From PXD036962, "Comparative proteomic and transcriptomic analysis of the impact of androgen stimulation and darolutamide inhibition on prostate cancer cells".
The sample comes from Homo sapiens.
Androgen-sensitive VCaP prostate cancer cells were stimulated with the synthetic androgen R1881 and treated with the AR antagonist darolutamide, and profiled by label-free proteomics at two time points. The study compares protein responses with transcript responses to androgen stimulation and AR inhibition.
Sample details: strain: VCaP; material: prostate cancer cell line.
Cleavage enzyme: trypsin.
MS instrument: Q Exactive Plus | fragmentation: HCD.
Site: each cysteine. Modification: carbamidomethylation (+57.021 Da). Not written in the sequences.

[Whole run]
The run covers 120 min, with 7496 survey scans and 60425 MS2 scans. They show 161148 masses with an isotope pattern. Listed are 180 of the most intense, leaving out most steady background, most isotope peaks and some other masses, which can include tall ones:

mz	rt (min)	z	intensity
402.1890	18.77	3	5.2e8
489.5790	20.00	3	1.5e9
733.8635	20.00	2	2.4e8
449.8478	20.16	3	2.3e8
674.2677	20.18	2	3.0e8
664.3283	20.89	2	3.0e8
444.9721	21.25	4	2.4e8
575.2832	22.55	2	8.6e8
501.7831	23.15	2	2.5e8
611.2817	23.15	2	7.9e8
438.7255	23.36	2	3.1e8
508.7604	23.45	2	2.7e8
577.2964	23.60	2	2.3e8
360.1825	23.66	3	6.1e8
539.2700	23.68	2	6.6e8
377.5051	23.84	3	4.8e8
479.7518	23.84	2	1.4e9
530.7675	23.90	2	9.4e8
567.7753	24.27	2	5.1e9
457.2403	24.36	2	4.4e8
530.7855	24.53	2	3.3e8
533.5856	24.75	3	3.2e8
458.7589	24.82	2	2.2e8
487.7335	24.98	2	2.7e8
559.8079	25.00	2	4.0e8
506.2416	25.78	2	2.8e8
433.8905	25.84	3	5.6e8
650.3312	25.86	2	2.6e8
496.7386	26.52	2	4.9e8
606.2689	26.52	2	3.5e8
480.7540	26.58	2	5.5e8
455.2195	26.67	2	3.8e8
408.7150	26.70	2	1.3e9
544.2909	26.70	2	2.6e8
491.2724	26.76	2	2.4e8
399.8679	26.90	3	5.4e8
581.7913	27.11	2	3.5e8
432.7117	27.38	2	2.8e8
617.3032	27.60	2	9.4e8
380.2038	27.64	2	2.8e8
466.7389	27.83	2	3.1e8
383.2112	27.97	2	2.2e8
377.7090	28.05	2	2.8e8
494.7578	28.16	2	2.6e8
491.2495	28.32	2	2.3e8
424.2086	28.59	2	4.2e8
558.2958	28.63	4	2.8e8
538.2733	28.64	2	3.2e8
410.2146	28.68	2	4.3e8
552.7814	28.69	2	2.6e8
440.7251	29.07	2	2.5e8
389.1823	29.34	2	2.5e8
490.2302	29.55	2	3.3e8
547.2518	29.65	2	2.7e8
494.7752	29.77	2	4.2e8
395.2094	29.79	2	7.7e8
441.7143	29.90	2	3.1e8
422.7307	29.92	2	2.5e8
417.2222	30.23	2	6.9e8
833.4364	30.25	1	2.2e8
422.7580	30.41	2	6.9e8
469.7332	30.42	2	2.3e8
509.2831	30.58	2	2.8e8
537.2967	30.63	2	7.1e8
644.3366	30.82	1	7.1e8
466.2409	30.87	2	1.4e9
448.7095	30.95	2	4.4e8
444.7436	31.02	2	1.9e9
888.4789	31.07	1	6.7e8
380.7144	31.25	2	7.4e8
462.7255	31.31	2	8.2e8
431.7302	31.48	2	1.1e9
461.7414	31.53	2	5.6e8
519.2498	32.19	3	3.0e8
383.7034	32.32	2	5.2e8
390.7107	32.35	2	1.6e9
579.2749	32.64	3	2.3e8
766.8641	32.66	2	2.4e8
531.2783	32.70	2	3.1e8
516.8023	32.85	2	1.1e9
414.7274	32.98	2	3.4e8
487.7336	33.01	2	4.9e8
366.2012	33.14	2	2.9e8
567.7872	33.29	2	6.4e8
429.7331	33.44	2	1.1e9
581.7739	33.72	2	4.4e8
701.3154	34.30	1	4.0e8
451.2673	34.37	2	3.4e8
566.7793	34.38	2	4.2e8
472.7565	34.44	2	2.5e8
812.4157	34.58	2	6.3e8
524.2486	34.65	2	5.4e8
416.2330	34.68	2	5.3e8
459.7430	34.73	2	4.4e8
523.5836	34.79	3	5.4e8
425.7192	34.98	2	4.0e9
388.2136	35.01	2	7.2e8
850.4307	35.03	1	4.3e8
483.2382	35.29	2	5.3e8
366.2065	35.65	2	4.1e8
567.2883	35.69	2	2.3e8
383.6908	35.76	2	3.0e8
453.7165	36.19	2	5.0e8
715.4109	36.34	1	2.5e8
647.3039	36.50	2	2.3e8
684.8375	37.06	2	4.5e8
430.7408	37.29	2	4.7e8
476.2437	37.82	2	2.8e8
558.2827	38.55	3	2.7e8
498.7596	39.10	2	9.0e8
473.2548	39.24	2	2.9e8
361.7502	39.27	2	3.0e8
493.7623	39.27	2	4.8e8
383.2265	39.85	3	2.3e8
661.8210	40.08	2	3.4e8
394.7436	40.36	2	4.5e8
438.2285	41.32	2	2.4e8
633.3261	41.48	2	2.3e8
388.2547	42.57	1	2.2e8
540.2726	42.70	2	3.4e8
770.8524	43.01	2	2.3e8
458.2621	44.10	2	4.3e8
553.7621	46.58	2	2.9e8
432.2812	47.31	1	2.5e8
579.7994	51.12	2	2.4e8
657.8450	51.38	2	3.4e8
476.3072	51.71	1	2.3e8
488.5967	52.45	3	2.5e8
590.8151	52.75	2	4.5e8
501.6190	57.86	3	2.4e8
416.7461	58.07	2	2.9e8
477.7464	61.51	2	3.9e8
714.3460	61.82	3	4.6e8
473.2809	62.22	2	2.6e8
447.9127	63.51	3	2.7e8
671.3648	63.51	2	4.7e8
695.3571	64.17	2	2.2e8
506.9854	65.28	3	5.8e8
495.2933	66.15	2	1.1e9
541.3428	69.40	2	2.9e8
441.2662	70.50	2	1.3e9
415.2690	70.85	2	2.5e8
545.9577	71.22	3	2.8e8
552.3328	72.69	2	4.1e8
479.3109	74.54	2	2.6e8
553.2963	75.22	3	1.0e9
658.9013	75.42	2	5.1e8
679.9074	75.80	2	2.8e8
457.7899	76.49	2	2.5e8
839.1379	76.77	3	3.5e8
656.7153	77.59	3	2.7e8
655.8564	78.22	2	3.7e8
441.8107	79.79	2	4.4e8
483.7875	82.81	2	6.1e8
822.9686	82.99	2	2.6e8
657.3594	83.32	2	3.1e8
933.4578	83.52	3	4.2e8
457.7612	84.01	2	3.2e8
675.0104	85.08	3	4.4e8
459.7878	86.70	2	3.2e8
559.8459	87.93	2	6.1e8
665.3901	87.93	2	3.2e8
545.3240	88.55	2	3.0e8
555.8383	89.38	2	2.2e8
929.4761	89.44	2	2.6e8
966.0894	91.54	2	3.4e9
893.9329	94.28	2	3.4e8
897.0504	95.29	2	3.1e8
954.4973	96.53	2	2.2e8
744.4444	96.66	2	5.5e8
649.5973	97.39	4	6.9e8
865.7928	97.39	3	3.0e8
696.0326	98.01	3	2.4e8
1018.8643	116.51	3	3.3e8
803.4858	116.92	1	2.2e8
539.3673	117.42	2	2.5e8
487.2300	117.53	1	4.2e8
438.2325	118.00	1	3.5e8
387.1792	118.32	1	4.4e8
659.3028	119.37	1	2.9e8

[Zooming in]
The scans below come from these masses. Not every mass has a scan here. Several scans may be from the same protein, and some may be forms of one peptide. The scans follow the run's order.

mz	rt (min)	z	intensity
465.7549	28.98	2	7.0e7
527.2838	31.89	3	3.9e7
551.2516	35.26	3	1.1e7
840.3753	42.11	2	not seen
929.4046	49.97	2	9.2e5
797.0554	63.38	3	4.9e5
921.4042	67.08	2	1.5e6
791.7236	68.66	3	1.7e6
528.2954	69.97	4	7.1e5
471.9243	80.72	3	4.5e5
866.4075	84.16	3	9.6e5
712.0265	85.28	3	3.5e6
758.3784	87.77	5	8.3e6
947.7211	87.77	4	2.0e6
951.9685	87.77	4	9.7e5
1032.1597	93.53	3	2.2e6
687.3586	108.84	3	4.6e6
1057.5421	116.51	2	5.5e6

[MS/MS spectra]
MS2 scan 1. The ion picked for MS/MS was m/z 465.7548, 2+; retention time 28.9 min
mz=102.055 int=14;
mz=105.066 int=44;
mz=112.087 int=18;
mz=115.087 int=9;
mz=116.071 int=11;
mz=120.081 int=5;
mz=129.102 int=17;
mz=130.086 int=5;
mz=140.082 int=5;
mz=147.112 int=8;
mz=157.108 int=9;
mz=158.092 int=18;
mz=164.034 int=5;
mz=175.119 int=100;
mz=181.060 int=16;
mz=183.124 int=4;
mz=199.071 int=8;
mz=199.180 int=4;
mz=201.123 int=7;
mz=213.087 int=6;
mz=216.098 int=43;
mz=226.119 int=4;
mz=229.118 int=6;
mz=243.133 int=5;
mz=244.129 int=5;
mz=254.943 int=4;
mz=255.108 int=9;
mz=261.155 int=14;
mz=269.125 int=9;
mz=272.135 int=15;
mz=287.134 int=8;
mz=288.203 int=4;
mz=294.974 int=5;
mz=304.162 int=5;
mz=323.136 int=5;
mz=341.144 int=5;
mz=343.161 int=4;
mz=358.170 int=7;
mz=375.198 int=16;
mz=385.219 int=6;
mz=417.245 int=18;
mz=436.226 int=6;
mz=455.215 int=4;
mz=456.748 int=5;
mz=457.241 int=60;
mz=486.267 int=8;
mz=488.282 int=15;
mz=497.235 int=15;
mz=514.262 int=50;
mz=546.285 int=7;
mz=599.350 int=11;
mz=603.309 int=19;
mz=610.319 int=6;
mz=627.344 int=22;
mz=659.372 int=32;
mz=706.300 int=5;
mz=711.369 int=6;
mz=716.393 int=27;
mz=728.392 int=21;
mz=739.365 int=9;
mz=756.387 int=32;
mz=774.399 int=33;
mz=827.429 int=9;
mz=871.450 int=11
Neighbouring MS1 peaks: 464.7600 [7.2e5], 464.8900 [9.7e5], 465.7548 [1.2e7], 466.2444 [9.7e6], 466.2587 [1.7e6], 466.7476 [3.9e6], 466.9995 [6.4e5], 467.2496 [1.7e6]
Likeliest peptide: RDLEIER (confidence 95%)
From: Protein NDRG1 (NDRG1, Q92597) (or a close relative)
Interpreted peaks:
y1 175.119
precursor-NH3 2+ 457.241
b4 514.262
y6 774.399
y5 659.372
b6 756.387
b5 627.344
a6 728.392
y3 417.245
R-NH3 immonium 112.087
y1-NH3 158.092
b4-NH3 497.235
b2 272.135
E immonium 102.055
a5 599.350
b6-NH3 739.365
y1-H2O 157.108
b2-NH3 255.108
y2-NH3 287.134
a4 486.267
y4 546.285
DL-CO internal 201.123
b5-NH3 610.319
b3 385.219
DL internal 229.118
LE internal 243.133
precursor-H2O 2+ 456.748
y2 304.162

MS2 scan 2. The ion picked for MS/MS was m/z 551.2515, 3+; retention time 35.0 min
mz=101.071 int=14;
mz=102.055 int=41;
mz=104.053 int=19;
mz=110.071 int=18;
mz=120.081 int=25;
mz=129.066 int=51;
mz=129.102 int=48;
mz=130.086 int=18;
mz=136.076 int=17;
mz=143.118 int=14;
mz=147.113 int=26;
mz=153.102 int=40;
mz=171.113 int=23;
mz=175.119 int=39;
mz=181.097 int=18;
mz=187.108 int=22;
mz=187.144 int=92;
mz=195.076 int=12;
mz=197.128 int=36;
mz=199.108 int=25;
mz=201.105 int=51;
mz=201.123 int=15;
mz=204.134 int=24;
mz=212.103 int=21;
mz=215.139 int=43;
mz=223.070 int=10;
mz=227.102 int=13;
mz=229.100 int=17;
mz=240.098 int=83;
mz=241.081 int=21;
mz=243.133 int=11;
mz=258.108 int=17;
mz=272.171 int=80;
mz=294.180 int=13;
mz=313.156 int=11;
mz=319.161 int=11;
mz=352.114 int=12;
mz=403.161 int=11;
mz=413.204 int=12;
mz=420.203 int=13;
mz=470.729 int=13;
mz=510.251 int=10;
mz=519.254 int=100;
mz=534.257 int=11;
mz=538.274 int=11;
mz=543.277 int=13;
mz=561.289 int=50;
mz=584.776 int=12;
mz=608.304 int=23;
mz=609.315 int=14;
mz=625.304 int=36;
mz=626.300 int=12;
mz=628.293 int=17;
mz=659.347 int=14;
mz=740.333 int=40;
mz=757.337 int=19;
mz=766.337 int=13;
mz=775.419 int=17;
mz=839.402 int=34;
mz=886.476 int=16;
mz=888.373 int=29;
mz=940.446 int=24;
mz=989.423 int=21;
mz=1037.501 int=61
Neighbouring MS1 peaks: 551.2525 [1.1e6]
Likeliest peptide: EQEPMPTVDSHEPR (confidence 99%)
From: Jupiter microtubule associated homolog 2 (JPT2, Q9H910)
Interpreted peaks:
y9 2+ 519.254
b2-H2O 240.098
y2 272.171
y9 1037.501
PM-CO internal 201.105
a1 102.055
y6 740.333
y1 175.119
y5 625.304
y7 839.402
PT internal 199.108
y8 940.446
PT-CO internal 171.113
b2-NH3 241.081
M immonium 104.053
H immonium 110.071
PT-H2O internal 181.097
PM internal 229.100
b2 258.108
TV internal 201.123
Q immonium 101.071
y7 2+ 420.203
y8 2+ 470.729
EP internal 227.102
PTVD internal 413.204
y10 2+ 584.776
y5 2+ 313.156
y4 538.274
y9-H2O 2+ 510.251

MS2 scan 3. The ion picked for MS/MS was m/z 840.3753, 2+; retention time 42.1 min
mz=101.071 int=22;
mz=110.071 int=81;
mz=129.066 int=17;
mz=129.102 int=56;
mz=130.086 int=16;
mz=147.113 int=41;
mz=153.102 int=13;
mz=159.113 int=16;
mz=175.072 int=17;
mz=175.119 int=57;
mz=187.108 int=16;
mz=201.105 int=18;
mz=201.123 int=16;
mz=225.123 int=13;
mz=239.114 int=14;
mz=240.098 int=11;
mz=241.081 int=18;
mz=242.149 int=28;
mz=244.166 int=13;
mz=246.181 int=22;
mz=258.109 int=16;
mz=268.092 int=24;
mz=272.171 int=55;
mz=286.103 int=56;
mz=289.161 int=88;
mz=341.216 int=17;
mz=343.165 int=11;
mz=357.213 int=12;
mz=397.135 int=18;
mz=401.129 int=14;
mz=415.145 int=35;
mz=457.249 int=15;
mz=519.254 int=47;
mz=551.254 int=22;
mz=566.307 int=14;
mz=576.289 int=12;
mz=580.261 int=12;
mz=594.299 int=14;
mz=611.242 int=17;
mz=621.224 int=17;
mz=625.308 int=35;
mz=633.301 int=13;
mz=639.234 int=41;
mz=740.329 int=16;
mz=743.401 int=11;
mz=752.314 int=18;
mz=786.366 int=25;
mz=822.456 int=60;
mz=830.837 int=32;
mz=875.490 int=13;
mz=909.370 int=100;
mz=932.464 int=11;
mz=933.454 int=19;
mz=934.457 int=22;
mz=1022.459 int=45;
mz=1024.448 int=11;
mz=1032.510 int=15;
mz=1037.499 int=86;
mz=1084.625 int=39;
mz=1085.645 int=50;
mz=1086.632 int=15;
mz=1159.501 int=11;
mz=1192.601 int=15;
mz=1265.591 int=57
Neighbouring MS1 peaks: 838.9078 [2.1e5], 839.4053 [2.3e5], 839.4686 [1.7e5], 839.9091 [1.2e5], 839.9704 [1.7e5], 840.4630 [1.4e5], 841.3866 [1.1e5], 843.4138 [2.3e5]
Compared with scan 2, the neutral mass is about 28.00 Da heavier. Shared peaks include scan 2's y1, y2, y5, y6, y9 and y9 2+.
Likeliest peptide: (fo)-EQEPMPTVDSHEPR (confidence 70%)
From: Jupiter microtubule associated homolog 2 (JPT2, Q9H910), if the peptide is right
Interpreted peaks:
y9 1037.499
H immonium 110.071
y11 1265.591
y1 175.119
b2 286.103
y2 272.171
y9 2+ 519.254
b3 415.145
y5 625.308
b2-H2O 268.092
Q immonium 101.071
b3-H2O 397.135
a2 258.109
y6 740.329
y11 2+ 633.301

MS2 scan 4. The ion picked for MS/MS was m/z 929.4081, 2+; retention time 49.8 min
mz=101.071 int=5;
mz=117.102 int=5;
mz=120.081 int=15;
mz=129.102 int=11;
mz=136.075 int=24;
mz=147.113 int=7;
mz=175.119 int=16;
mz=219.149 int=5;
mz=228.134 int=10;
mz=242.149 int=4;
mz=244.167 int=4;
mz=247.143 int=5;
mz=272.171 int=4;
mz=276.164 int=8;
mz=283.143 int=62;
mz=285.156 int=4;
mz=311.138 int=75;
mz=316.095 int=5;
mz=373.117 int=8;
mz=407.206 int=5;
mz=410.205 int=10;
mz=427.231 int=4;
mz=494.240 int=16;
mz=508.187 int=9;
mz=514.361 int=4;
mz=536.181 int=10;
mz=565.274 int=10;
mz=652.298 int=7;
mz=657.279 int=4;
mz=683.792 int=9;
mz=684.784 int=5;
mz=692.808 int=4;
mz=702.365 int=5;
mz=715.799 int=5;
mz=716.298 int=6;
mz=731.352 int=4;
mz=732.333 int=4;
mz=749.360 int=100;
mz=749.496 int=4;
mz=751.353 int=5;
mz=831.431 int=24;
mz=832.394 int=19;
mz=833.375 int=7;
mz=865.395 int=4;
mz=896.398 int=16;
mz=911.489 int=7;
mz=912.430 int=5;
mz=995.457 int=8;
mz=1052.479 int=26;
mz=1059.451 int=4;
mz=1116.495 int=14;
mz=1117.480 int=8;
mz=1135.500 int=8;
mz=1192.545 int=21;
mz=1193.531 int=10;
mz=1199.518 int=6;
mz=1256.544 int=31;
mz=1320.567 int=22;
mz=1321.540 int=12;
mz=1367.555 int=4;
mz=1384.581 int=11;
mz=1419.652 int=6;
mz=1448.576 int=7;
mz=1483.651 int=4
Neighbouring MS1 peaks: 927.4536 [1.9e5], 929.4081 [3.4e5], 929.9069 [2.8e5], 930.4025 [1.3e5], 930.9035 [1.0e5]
Likeliest peptide: YFVQGM(ox)GYM(ox)PSASMTR (confidence 99%)
From: Protein NDRG1 (NDRG1, Q92597)
Interpreted peaks:
y7 749.360
b2 311.138
a2 283.143
y12-CH4SO 1256.544
y10-CH4SO 1052.479
Y immonium 136.075
y8-CH4SO 832.394
y4 494.240
y1 175.119
y8 896.398
F immonium 120.081
y10 1116.495
y5 565.274
VQ internal 228.134
b3 410.205
y9-CH4SO 995.457
y2 276.164
y13 1448.576
y6 652.298
y11-CH4SO 1199.518
y13-NH3 2+ 716.298
FV internal 247.143
FV-CO internal 219.149
y3 407.206
y13-H2O 2+ 715.799
Q immonium 101.071
y7-NH3 732.333
y9 1059.451
y7-H2O 731.352
VQG internal 285.156

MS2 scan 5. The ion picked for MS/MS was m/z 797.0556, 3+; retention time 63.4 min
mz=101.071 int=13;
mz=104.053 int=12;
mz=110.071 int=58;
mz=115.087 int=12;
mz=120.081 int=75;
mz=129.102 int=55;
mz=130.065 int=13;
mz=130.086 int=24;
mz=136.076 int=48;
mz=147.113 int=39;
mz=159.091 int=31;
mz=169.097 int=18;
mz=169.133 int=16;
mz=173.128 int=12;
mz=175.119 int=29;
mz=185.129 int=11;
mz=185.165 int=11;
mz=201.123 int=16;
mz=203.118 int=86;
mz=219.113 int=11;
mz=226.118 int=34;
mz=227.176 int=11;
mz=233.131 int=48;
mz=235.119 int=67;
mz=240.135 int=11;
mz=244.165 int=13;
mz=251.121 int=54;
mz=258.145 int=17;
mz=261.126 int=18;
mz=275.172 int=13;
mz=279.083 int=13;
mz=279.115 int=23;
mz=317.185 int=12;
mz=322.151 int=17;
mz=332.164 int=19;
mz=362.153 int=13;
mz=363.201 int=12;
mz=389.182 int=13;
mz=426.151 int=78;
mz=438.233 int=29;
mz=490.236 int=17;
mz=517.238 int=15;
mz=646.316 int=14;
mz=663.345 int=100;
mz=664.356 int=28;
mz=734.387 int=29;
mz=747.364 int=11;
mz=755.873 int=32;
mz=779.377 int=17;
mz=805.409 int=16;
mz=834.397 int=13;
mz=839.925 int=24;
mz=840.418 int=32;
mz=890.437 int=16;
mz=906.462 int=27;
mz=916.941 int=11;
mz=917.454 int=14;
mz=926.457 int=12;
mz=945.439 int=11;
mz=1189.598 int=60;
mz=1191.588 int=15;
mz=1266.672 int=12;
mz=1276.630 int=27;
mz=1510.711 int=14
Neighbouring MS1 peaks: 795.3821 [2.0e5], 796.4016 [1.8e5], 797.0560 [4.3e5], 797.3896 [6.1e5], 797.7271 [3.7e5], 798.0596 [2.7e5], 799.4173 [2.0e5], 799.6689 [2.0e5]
Likeliest peptide: FMM(ox)IATPAPHSPWTAAPQYQK (confidence 98%)
From: N-acetylglucosamine-6-sulfatase (GNS, P15586)
Interpreted peaks:
y5 663.345
b3 426.151
F immonium 120.081
PH internal 235.119
y10 1189.598
H immonium 110.071
y1-H2O 129.102
a2 251.121
M(ox)I-CO internal 233.131
Y immonium 136.076
y1 147.113
PQ internal 226.118
y13 2+ 755.873
W immonium 159.091
y6 734.387
y3 438.233
y11 1276.630
y8 906.462
y1-NH3 130.086
y15 2+ 839.925
b2 279.115
M(ox)IA internal 332.164
M(ox)I internal 261.126
PA internal 169.097
PHS internal 322.151
y2-NH3 258.145
y7 805.409
y16 2+ 890.437
PQYQ internal 517.238
y17-NH3 2+ 917.454
y5-NH3 646.316
b3-CH4SO 362.153
MM(ox) internal 279.083
Q immonium 101.071
PQY internal 389.182
y2 275.172
M immonium 104.053
y13-NH3 2+ 747.364
AAP internal 240.135
IA internal 185.129

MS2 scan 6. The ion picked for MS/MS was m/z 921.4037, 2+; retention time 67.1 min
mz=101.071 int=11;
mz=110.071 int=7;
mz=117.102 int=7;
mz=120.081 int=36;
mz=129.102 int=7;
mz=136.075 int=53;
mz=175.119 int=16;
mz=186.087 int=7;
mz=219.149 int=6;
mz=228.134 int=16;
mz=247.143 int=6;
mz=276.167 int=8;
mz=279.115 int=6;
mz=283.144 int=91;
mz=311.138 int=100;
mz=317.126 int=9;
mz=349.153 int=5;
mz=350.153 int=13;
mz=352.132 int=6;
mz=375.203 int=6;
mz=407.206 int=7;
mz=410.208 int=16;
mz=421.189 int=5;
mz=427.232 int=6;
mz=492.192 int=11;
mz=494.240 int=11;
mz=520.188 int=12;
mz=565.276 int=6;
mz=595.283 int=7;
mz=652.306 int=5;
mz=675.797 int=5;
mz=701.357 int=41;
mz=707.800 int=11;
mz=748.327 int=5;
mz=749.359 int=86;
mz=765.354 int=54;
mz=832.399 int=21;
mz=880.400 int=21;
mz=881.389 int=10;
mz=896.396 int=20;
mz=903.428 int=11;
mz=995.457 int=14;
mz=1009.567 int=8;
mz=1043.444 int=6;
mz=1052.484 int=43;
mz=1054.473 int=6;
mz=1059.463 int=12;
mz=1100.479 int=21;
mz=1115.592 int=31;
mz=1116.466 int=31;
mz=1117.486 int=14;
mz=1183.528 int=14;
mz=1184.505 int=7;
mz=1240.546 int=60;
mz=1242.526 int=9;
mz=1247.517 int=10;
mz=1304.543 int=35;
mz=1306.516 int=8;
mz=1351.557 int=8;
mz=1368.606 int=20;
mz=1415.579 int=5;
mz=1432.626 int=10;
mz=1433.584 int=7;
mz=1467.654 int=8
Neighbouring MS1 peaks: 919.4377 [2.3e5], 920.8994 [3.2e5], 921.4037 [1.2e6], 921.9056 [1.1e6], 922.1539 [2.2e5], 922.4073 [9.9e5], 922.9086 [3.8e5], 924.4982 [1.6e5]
Against scan 4, the neutral mass is about 16.01 Da lighter. Shared peaks include that scan's y2, y3, y4, y5, y6, y7, y8 and y9.
Likeliest peptide: YFVQGMGYM(ox)PSASMTR (confidence 80%); alternatively YFVQGM(ox)GYMPSASMTR (confidence 15%)
Too few site-determining ions to place the modification firmly.
From: Protein NDRG1 (NDRG1, Q92597)
Interpreted peaks for the first candidate:
b2 311.138
a2 283.144
y7 749.359
y12-CH4SO 1240.546
Y immonium 136.075
y10-CH4SO 1052.484
F immonium 120.081
y12 1304.543
y8-CH4SO 832.399
y8 896.396
y13-CH4SO 1368.606
y1 175.119
b3 410.208
VQ internal 228.134
y9-CH4SO 995.457
y11-CH4SO 1183.528
y9 1059.463
Q immonium 101.071
y4 494.240
y13-H2O 2+ 707.800
y11 1247.517
QGM internal 317.126
y2 276.167
QG internal 186.087
b5 595.283
y3 407.206
FVQ internal 375.203
FV-CO internal 219.149
FV internal 247.143
MGY internal 352.132
y5 565.276
y6 652.306
y13-NH3 1415.579

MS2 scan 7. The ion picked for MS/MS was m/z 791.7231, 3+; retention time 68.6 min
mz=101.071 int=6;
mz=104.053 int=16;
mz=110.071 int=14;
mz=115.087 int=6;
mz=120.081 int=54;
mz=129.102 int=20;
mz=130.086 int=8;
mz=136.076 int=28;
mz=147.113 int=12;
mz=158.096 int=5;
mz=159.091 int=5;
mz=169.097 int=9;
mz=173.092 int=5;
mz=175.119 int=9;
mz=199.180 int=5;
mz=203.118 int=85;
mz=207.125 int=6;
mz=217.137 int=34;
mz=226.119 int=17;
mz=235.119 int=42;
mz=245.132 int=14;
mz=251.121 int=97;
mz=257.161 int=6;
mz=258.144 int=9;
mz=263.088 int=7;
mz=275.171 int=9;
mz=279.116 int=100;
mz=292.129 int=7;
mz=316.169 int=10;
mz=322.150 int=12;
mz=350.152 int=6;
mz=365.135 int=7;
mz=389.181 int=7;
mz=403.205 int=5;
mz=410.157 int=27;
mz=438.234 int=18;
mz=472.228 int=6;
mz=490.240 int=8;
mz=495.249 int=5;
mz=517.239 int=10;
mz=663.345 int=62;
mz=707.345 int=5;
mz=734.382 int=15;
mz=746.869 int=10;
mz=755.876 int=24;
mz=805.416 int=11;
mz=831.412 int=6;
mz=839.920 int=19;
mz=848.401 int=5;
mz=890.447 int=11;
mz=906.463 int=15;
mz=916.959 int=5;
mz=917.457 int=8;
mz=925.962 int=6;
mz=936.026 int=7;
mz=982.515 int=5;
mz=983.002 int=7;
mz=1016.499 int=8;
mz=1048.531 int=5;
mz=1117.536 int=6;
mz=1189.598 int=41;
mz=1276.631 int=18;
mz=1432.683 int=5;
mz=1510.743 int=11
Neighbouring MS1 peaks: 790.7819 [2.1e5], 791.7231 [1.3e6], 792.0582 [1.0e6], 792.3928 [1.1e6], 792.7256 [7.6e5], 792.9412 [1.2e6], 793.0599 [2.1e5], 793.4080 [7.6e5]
Relative to scan 5, this peptide measures about 16.00 Da lighter. Shared peaks include that scan's y6, y7, y8, y10, y11, y13 2+, y15 2+ and y16 2+. Moved by the same mass: scan 5's b3 to 410.157.
Likeliest peptide: FMMIATPAPHSPWTAAPQYQK (confidence 99%)
From: N-acetylglucosamine-6-sulfatase (GNS, P15586)
Interpreted peaks:
b2 279.116
a2 251.121
y5 663.345
F immonium 120.081
PH internal 235.119
y10 1189.598
MI-CO internal 217.137
Y immonium 136.076
b3 410.157
y13 2+ 755.876
y1-H2O 129.102
y15 2+ 839.920
y11 1276.631
y3 438.234
PQ internal 226.119
M immonium 104.053
y8 906.463
y6 734.382
MI internal 245.132
H immonium 110.071
y1 147.113
PHS internal 322.150
y13 1510.743
y7 805.416
y16 2+ 890.447
y13-H2O 2+ 746.869
MIA internal 316.169
PQYQ internal 517.239
y2 275.171
y2-NH3 258.144
PA internal 169.097
PAPHS internal 490.240
y1-NH3 130.086
y17-NH3 2+ 917.457
PQY internal 389.181
MM internal 263.088
QY internal 292.129
y2-H2O 257.161
y15-NH3 2+ 831.412
PH-CO internal 207.125
y17 2+ 925.962
Q immonium 101.071
W immonium 159.091
y17-H2O 2+ 916.959
AT internal 173.092
PAPH internal 403.205
y12 2+ 707.345

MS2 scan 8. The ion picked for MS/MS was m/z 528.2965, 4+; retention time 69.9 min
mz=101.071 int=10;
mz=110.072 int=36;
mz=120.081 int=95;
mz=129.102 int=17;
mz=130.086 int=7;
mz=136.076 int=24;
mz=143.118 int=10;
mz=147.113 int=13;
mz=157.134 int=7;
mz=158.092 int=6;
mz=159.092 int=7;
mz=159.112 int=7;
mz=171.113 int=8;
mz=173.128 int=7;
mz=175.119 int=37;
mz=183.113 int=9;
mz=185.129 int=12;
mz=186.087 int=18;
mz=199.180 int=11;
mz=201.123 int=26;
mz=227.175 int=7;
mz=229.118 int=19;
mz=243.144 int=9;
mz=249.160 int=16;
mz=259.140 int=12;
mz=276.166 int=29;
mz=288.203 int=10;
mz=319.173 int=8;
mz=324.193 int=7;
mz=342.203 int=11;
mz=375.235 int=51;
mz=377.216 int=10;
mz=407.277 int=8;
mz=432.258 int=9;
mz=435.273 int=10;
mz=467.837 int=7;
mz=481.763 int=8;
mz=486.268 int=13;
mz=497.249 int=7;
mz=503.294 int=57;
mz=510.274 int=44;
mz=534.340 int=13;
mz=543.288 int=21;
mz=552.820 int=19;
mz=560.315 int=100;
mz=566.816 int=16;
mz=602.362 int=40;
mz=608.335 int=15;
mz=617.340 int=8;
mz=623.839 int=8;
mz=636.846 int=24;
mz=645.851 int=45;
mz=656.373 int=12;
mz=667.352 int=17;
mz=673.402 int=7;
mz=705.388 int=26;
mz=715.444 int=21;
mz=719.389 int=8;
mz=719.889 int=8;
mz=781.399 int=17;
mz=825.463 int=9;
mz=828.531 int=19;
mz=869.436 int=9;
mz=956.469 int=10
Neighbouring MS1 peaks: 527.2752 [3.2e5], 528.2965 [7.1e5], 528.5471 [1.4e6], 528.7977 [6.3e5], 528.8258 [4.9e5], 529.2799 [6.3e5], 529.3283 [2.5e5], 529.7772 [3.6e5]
Likeliest peptide: LALHVYQHGLTGFLGQVTR (confidence 99%)
From: Bcl-2 homologous antagonist/killer (BAK1, Q16611)
Interpreted peaks:
y5 560.315
F immonium 120.081
y4 503.294
y3 375.235
b12 2+ 645.851
b9 2+ 510.274
y1 175.119
H immonium 110.072
y2 276.166
VT internal 201.123
Y immonium 136.076
b12-H2O 2+ 636.846
y5-NH3 543.288
GQ internal 186.087
b10 2+ 566.816
b11-H2O 2+ 608.335
y4-NH3 486.268
b5 534.340
y2-NH3 259.140
b2 185.129
y6-NH3 656.373
b4 435.273
Q immonium 101.071
GL-CO internal 143.118
y4-H2O 2+ 243.144
VT-H2O internal 183.113
b7 825.463
b8 2+ 481.763
b11 2+ 617.340
b13 2+ isotope 719.889
GL internal 171.113
b13 2+ 719.389
a4 407.277
a2 157.134
y6 673.402
VT-CO internal 173.128
y1-NH3 158.092

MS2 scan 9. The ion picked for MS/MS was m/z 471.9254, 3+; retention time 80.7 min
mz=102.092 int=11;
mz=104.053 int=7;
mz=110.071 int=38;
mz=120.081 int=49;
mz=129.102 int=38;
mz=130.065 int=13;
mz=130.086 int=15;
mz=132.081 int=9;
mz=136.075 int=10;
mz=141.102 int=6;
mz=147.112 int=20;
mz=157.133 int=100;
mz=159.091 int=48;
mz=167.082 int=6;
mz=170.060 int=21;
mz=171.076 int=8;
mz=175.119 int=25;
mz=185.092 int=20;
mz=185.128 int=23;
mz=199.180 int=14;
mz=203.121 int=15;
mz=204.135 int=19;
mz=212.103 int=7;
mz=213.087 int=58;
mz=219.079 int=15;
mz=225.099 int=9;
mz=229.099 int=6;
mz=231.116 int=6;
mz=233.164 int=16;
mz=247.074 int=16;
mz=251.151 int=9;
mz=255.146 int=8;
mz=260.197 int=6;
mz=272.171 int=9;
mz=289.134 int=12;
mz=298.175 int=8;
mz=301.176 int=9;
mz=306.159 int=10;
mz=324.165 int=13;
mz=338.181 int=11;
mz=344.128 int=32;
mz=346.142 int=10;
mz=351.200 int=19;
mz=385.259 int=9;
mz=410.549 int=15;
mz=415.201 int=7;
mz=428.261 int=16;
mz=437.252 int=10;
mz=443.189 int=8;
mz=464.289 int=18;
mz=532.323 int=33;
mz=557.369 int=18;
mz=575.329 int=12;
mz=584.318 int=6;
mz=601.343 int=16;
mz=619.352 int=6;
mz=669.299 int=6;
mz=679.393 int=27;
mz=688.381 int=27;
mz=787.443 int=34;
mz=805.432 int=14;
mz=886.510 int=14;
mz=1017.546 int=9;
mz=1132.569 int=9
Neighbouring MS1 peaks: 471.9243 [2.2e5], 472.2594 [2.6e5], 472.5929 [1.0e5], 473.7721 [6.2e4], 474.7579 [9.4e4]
Likeliest peptide: ALPDMVVSHLFGK (confidence 99%)
From: Protein NDRG1 (NDRG1, Q92597)
Interpreted peaks:
a2 157.133
F immonium 120.081
H immonium 110.071
y1-H2O 129.102
y7 787.443
PDM internal 344.128
y6 688.381
b2 185.128
y1 147.112
y3 351.200
y2 204.135
y4 464.289
y5 601.343
y11 3+ 410.549
y1-NH3 130.086
y8 886.510
VSH internal 324.165
SHL internal 338.181
DMV internal 346.142
VSHL internal 437.252
y10 1132.569
y9 1017.546
y5 2+ 301.176
M immonium 104.053
y5-NH3 584.318

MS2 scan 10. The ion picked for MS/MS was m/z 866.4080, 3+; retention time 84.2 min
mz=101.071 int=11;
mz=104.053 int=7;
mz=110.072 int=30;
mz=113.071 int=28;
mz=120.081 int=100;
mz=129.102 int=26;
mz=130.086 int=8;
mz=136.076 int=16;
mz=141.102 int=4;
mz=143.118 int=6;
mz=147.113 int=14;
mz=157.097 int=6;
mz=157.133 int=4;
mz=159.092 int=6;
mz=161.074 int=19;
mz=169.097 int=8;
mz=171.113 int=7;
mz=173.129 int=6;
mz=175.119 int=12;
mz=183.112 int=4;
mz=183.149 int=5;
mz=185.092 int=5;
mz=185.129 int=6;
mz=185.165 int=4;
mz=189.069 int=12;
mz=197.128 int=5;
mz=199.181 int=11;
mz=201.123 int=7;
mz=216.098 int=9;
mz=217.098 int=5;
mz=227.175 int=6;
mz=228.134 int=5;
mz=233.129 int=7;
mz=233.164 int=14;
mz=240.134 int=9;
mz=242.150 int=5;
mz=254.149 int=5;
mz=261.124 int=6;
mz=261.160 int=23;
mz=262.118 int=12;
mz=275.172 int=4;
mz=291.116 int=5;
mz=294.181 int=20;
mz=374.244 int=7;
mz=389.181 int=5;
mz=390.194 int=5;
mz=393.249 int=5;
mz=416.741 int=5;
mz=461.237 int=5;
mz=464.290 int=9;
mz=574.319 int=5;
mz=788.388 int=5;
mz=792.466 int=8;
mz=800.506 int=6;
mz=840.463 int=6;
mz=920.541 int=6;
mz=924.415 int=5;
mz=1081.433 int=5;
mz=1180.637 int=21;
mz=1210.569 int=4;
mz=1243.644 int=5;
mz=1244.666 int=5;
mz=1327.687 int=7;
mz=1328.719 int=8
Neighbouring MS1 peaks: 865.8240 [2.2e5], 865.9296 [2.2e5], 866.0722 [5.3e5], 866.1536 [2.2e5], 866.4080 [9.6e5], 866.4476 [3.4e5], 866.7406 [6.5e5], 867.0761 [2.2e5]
Likeliest peptide: GMFNTESSFHMFPYQSQIAVFK as its M+1 isotope (confidence 90%)
Interpreted peaks:
F immonium 120.081
H immonium 110.072
y1-H2O 129.102
y10 1180.637
y2 294.181
a2 161.074
Y immonium 136.076
y1 147.113
b2 189.069
FN internal 262.118
Q immonium 101.071
y4 464.290
NT internal 216.098
y7 792.466
y1-NH3 130.086
M immonium 104.053
AV internal 171.113
PY-CO internal 233.129
IA internal 185.129
PY internal 261.124
AV-CO internal 143.118
PYQ internal 389.181
QI internal 242.150
y3 393.249
y3 2+ 197.128
IA-CO internal 157.133

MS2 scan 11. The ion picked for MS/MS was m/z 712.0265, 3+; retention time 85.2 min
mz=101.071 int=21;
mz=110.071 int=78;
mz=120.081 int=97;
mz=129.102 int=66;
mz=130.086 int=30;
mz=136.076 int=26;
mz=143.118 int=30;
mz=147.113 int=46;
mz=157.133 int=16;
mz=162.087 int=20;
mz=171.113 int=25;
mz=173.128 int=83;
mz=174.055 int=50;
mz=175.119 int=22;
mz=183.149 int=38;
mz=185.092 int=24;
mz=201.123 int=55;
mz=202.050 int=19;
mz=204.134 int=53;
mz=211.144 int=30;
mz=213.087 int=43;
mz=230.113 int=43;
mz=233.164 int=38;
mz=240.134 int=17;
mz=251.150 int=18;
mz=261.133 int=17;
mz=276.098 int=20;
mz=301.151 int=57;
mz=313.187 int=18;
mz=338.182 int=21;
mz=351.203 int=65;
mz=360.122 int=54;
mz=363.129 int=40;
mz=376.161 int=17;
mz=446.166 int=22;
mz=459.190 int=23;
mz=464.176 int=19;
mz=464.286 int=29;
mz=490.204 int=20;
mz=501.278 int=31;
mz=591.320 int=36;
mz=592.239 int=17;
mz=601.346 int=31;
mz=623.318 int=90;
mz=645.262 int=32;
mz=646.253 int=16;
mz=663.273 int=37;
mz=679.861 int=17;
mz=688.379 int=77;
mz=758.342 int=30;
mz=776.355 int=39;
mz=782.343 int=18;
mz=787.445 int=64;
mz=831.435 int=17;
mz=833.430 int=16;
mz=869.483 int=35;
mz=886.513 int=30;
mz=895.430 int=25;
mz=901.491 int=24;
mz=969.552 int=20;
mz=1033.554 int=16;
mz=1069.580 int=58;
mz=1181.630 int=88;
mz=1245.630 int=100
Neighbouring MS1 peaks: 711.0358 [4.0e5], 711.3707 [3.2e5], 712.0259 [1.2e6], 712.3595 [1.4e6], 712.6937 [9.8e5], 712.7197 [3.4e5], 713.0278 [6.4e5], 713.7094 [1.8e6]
Relative to scan 9, this peptide measures about 720.30 Da heavier. The peaks in common include scan 9's y1, y2, y3, y4, y5, y6, y7 and y8.
Likeliest peptide: ISGW(diox)TQALPDM(ox)VVSHLFGK (confidence 85%)
From: Protein NDRG1 (NDRG1, Q92597)
Interpreted peaks:
y11 1245.630
F immonium 120.081
y11 2+ 623.318
y11-CH4SO 1181.630
a2 173.128
H immonium 110.071
y6 688.379
y1-H2O 129.102
y3 351.203
y7 787.445
TQA internal 301.151
b2 201.123
PDM(ox) internal 360.122
y2 204.134
y1 147.113
PD internal 213.087
TQ internal 230.113
SGW(diox) internal 363.129
b7 776.355
LP-CO internal 183.149
y11-CH4SO 2+ 591.320
y8-NH3 869.483
y5 601.346
y8 886.513
y1-NH3 130.086
LP internal 211.144
b7-H2O 758.342
y4 464.286
PD-CO internal 185.092
PDM(ox)V internal 459.190
Q immonium 101.071
SHL internal 338.182
y9-CH4SO 969.552
GW(diox) internal 276.098
SGW(diox)T internal 464.176
HL internal 251.150
QAL internal 313.187
y12 2+ 679.861
b3-H2O 240.134
y9 1033.554

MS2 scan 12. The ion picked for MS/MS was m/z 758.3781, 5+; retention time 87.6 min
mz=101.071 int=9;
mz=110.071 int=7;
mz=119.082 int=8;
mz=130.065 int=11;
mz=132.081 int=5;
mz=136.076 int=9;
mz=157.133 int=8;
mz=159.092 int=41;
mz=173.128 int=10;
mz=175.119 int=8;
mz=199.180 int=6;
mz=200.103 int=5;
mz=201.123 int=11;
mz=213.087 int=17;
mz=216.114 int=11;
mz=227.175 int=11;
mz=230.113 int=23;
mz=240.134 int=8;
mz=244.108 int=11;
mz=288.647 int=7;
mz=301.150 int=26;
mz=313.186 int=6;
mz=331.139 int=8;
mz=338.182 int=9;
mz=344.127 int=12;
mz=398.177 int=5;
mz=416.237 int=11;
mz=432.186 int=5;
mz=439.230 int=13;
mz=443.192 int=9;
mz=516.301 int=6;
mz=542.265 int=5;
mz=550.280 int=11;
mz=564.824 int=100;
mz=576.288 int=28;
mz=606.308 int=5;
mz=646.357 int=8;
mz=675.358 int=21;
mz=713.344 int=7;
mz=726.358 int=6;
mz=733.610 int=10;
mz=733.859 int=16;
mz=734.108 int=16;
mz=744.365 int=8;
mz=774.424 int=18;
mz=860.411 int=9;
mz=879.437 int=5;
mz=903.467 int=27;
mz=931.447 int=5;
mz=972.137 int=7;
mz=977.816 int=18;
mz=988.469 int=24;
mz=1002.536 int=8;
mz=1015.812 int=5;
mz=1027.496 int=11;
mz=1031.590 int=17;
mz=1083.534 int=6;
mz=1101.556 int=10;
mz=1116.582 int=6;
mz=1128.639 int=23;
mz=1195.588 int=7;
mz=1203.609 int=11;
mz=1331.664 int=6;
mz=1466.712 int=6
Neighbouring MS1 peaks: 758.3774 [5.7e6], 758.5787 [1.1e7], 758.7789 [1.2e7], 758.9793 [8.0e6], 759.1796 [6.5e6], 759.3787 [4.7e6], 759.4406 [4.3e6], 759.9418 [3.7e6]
Likeliest peptide: ISGWTQALPDMVVSHLFGKEEMQSNVEVVHTYR (confidence 99%)
From: Protein NDRG1 (NDRG1, Q92597)
Interpreted peaks:
W immonium 159.092
y4 576.288
y7 903.467
TQA internal 301.150
y5 675.358
y6 774.424
y25 3+ 977.816
y3 439.230
PDM internal 344.127
y10 1203.609
y9-NH3 2+ 550.280
b2 201.123
a2 173.128
PDMV internal 443.192
y2 338.182
Q immonium 101.071
Y immonium 136.076
b7 744.365
y8 1002.536
y1 175.119
b3-H2O 240.134
SGW internal 331.139
H immonium 110.071
y20 2+ 1195.588
y4 2+ 288.647
QAL internal 313.186
y9 1116.582
y11 1331.664
b7-H2O 726.358
y18 2+ 1083.534
PDMVV internal 542.265
SGWT internal 432.186

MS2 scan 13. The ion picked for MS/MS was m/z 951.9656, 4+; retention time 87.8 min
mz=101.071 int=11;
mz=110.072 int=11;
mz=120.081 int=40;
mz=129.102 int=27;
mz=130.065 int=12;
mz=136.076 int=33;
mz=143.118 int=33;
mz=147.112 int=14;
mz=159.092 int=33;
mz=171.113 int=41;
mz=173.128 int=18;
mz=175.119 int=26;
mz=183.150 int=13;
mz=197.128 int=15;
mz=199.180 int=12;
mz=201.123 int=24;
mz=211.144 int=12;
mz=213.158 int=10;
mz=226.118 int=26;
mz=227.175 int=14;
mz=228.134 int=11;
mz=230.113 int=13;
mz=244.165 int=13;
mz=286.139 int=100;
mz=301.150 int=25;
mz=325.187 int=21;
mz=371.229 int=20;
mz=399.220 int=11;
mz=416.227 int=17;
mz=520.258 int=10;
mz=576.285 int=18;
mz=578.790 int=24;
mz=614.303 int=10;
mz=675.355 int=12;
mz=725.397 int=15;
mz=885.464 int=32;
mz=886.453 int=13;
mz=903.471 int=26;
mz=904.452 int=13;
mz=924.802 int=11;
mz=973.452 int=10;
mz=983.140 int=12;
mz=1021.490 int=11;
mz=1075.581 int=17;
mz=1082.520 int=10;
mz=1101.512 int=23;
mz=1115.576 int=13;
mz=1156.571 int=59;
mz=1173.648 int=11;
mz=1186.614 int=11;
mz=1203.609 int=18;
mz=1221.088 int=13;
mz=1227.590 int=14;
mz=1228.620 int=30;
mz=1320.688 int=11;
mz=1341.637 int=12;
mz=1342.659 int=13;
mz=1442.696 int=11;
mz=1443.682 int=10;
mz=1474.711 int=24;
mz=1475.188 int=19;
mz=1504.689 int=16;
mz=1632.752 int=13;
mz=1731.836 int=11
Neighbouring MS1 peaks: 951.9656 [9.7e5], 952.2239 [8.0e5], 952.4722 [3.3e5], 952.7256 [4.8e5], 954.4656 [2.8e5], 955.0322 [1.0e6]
Likeliest peptide: ISGWTQALPDMVVSHLFGKEEM(ox)Q(deam)SNVEVVHTYR (confidence 30%); alternatively ISGWTQALPDM(ox)VVSHLFGKEEMQ(deam)SNVEVVHTYR (confidence 25%); alternatively ISGWTQALPDMVVSHLFGKEEM(ox)QSNVEVVHTYR as its M+1 isotope (confidence 15%); alternatively ISGWTQ(deam)ALPDMVVSHLFGKEEM(ox)QSNVEVVHTYR (confidence 10%)
From: Protein NDRG1 (NDRG1, Q92597), if the peptide is right
Interpreted peaks for the first candidate:
b31 3+ 1156.571
F immonium 120.081
W immonium 159.092
Y immonium 136.076
y7-H2O 885.464
y7 903.471
y1 175.119
TQA internal 301.150
y25 2+ 1474.711
b2 201.123
y4 576.285
y10 1203.609
a2 173.128
y7-NH3 886.453
y5 675.355
b26-H2O 2+ 1442.696
H immonium 110.072
Q immonium 101.071

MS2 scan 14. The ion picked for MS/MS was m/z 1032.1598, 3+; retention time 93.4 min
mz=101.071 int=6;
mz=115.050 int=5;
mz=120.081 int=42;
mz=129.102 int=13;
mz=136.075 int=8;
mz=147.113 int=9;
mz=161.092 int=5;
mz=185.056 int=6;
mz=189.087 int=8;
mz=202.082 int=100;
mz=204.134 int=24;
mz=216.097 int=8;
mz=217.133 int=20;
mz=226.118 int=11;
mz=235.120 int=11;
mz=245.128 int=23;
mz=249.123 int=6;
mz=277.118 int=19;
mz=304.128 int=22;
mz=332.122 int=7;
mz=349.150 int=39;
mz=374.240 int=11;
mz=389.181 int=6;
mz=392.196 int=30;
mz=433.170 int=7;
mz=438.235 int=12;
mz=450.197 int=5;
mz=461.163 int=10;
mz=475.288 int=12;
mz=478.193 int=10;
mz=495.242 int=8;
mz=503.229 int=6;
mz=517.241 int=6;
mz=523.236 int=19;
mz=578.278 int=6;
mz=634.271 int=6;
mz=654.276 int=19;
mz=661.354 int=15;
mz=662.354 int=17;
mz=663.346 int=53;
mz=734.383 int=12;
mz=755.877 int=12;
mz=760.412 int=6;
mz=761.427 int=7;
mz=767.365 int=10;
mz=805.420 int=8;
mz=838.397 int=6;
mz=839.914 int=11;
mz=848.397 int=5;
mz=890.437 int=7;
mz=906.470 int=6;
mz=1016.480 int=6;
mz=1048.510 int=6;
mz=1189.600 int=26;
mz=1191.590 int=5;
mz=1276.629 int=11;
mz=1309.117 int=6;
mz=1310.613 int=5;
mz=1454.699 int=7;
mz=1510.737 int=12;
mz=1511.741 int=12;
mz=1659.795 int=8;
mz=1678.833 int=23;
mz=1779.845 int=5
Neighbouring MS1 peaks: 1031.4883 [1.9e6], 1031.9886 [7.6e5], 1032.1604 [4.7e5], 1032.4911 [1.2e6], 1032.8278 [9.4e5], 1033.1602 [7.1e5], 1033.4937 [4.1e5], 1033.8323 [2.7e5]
Relative to scan 7, this peptide measures about 721.31 Da heavier. The peaks in common include that scan's y7, y8, y10, y11, y13, y13 2+, y15 2+ and y16 2+.
Likeliest peptide: SNFEPFFMMIATPAPHSPWTAAPQYQK (confidence 99%)
From: N-acetylglucosamine-6-sulfatase (GNS, P15586)
Interpreted peaks:
b2 202.082
y5 663.346
F immonium 120.081
b3 349.150
PFF internal 392.196
y10 1189.600
y15 1678.833
PF internal 245.128
PF-CO internal 217.133
FE internal 277.118
PFFMM internal 654.276
PFFM internal 523.236
y1-H2O 129.102
y13 isotope 1511.741
y13 1510.737
y6 734.383
y13 2+ 755.877
y3 438.235
y15 2+ 839.914
PQ internal 226.118
PH internal 235.120
y11 1276.629
PFFMMI internal 767.365
b4 478.193
b4-NH3 461.163
y1 147.113
Y immonium 136.075
y7 805.420
b3-NH3 332.122
y16 2+ 890.437
y8 906.470
PQY internal 389.181
b2-NH3 185.056
PQYQ internal 517.241
FE-CO internal 249.123
Q immonium 101.071
a4 450.197

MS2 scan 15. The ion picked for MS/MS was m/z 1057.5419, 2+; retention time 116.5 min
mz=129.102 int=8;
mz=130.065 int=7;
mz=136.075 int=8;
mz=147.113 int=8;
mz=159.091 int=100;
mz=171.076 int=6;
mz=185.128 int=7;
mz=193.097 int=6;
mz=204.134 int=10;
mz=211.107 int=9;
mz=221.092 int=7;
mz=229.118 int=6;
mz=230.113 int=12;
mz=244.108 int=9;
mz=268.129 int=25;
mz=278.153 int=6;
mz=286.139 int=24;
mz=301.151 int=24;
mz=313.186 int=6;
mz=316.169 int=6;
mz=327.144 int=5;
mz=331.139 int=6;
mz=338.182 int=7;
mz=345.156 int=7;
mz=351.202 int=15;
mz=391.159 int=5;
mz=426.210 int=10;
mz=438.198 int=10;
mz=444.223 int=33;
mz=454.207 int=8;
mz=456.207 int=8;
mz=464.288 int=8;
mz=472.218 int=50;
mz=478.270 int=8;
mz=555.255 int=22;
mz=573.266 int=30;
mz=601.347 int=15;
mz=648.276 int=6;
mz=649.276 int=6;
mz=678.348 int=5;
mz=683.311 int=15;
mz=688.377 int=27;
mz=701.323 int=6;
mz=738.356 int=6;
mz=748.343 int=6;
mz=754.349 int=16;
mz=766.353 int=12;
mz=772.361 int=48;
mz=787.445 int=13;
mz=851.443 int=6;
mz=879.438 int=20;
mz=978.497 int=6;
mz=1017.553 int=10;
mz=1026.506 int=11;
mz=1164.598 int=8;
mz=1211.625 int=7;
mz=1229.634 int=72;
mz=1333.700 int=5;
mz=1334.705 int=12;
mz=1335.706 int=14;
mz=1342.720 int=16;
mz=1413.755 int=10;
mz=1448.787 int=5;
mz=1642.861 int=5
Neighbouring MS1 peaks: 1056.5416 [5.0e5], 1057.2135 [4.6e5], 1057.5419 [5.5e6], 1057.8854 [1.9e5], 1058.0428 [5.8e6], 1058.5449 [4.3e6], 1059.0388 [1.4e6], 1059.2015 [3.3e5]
Relative to scan 9, this peptide measures about 700.31 Da heavier. Shared peaks include scan 9's y1, y2, y3, y4, y5, y6, y7 and y9.
Likeliest peptide: (fo)-ISGWTQALPDMVVSHLFGK (confidence 90%)
From: Protein NDRG1 (NDRG1, Q92597)
Interpreted peaks:
W immonium 159.091
y11 1229.634
b4 472.218
b7 772.361
a4 444.223
b5 573.266
y6 688.377
b3-H2O 268.129
b3 286.139
TQA internal 301.151
b5-H2O 555.255
b7-H2O 754.349
y12 1342.720
y3 351.202
b6-H2O 683.311
y5 601.347
y7 787.445
TQ internal 230.113
y2 204.134
y13 1413.755
y9 1017.553
GW internal 244.108
b2-H2O 211.107
y4 464.288
y1-H2O 129.102
y1 147.113
b4-H2O 454.207
SHL internal 338.182
AL internal 185.128
y11-H2O 1211.625
GWT internal 345.156
b6 701.323
b2 229.118
SGW internal 331.139
QAL internal 313.186
y15 1642.861
GWT-H2O internal 327.144

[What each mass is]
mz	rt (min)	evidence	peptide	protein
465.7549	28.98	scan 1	RDLEIER	NDRG1 (or a close relative)
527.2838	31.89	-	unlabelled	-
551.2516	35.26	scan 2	EQEPMPTVDSHEPR	JPT2
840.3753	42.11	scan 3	(fo)-EQEPMPTVDSHEPR (uncertain)	JPT2, if the peptide is right
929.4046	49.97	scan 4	YFVQGM(ox)GYM(ox)PSASMTR	NDRG1
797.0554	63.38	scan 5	FMM(ox)IATPAPHSPWTAAPQYQK	GNS
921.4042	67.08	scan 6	YFVQGMGYM(ox)PSASMTR (site uncertain)	NDRG1
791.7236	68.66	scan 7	FMMIATPAPHSPWTAAPQYQK	GNS
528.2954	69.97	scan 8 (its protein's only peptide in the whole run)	LALHVYQHGLTGFLGQVTR	BAK1 (rests on one peptide)
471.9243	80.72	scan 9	ALPDMVVSHLFGK	NDRG1
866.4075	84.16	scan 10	GMFNTESSFHMFPYQSQIAVFK as its M+1 isotope	-
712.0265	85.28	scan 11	ISGW(diox)TQALPDM(ox)VVSHLFGK	NDRG1
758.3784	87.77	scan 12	ISGWTQALPDMVVSHLFGKEEMQSNVEVVHTYR	NDRG1
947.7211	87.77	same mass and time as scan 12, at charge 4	ISGWTQALPDMVVSHLFGKEEMQSNVEVVHTYR	NDRG1
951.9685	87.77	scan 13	ISGWTQALPDMVVSHLFGKEEM(ox)Q(deam)SNVEVVHTYR (only a guess)	NDRG1, if the peptide is right
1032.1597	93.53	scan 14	SNFEPFFMMIATPAPHSPWTAAPQYQK	GNS
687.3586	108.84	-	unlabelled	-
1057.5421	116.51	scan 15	(fo)-ISGWTQALPDMVVSHLFGK	NDRG1

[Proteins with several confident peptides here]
- Scans 1, 4, 6, 9, 11, 12 and 15: 5 peptides of Protein NDRG1 (NDRG1, Q92597). These scans cover residues 180-212, 235-241 and 307-322 of its 394 residues. 1 of the peptides could also come from a close relative. Scan 13 may belong here too.
- Scans 5, 7 and 14: 2 peptides of N-acetylglucosamine-6-sulfatase (GNS, P15586). These scans cover residues 220-246 of its 552 residues.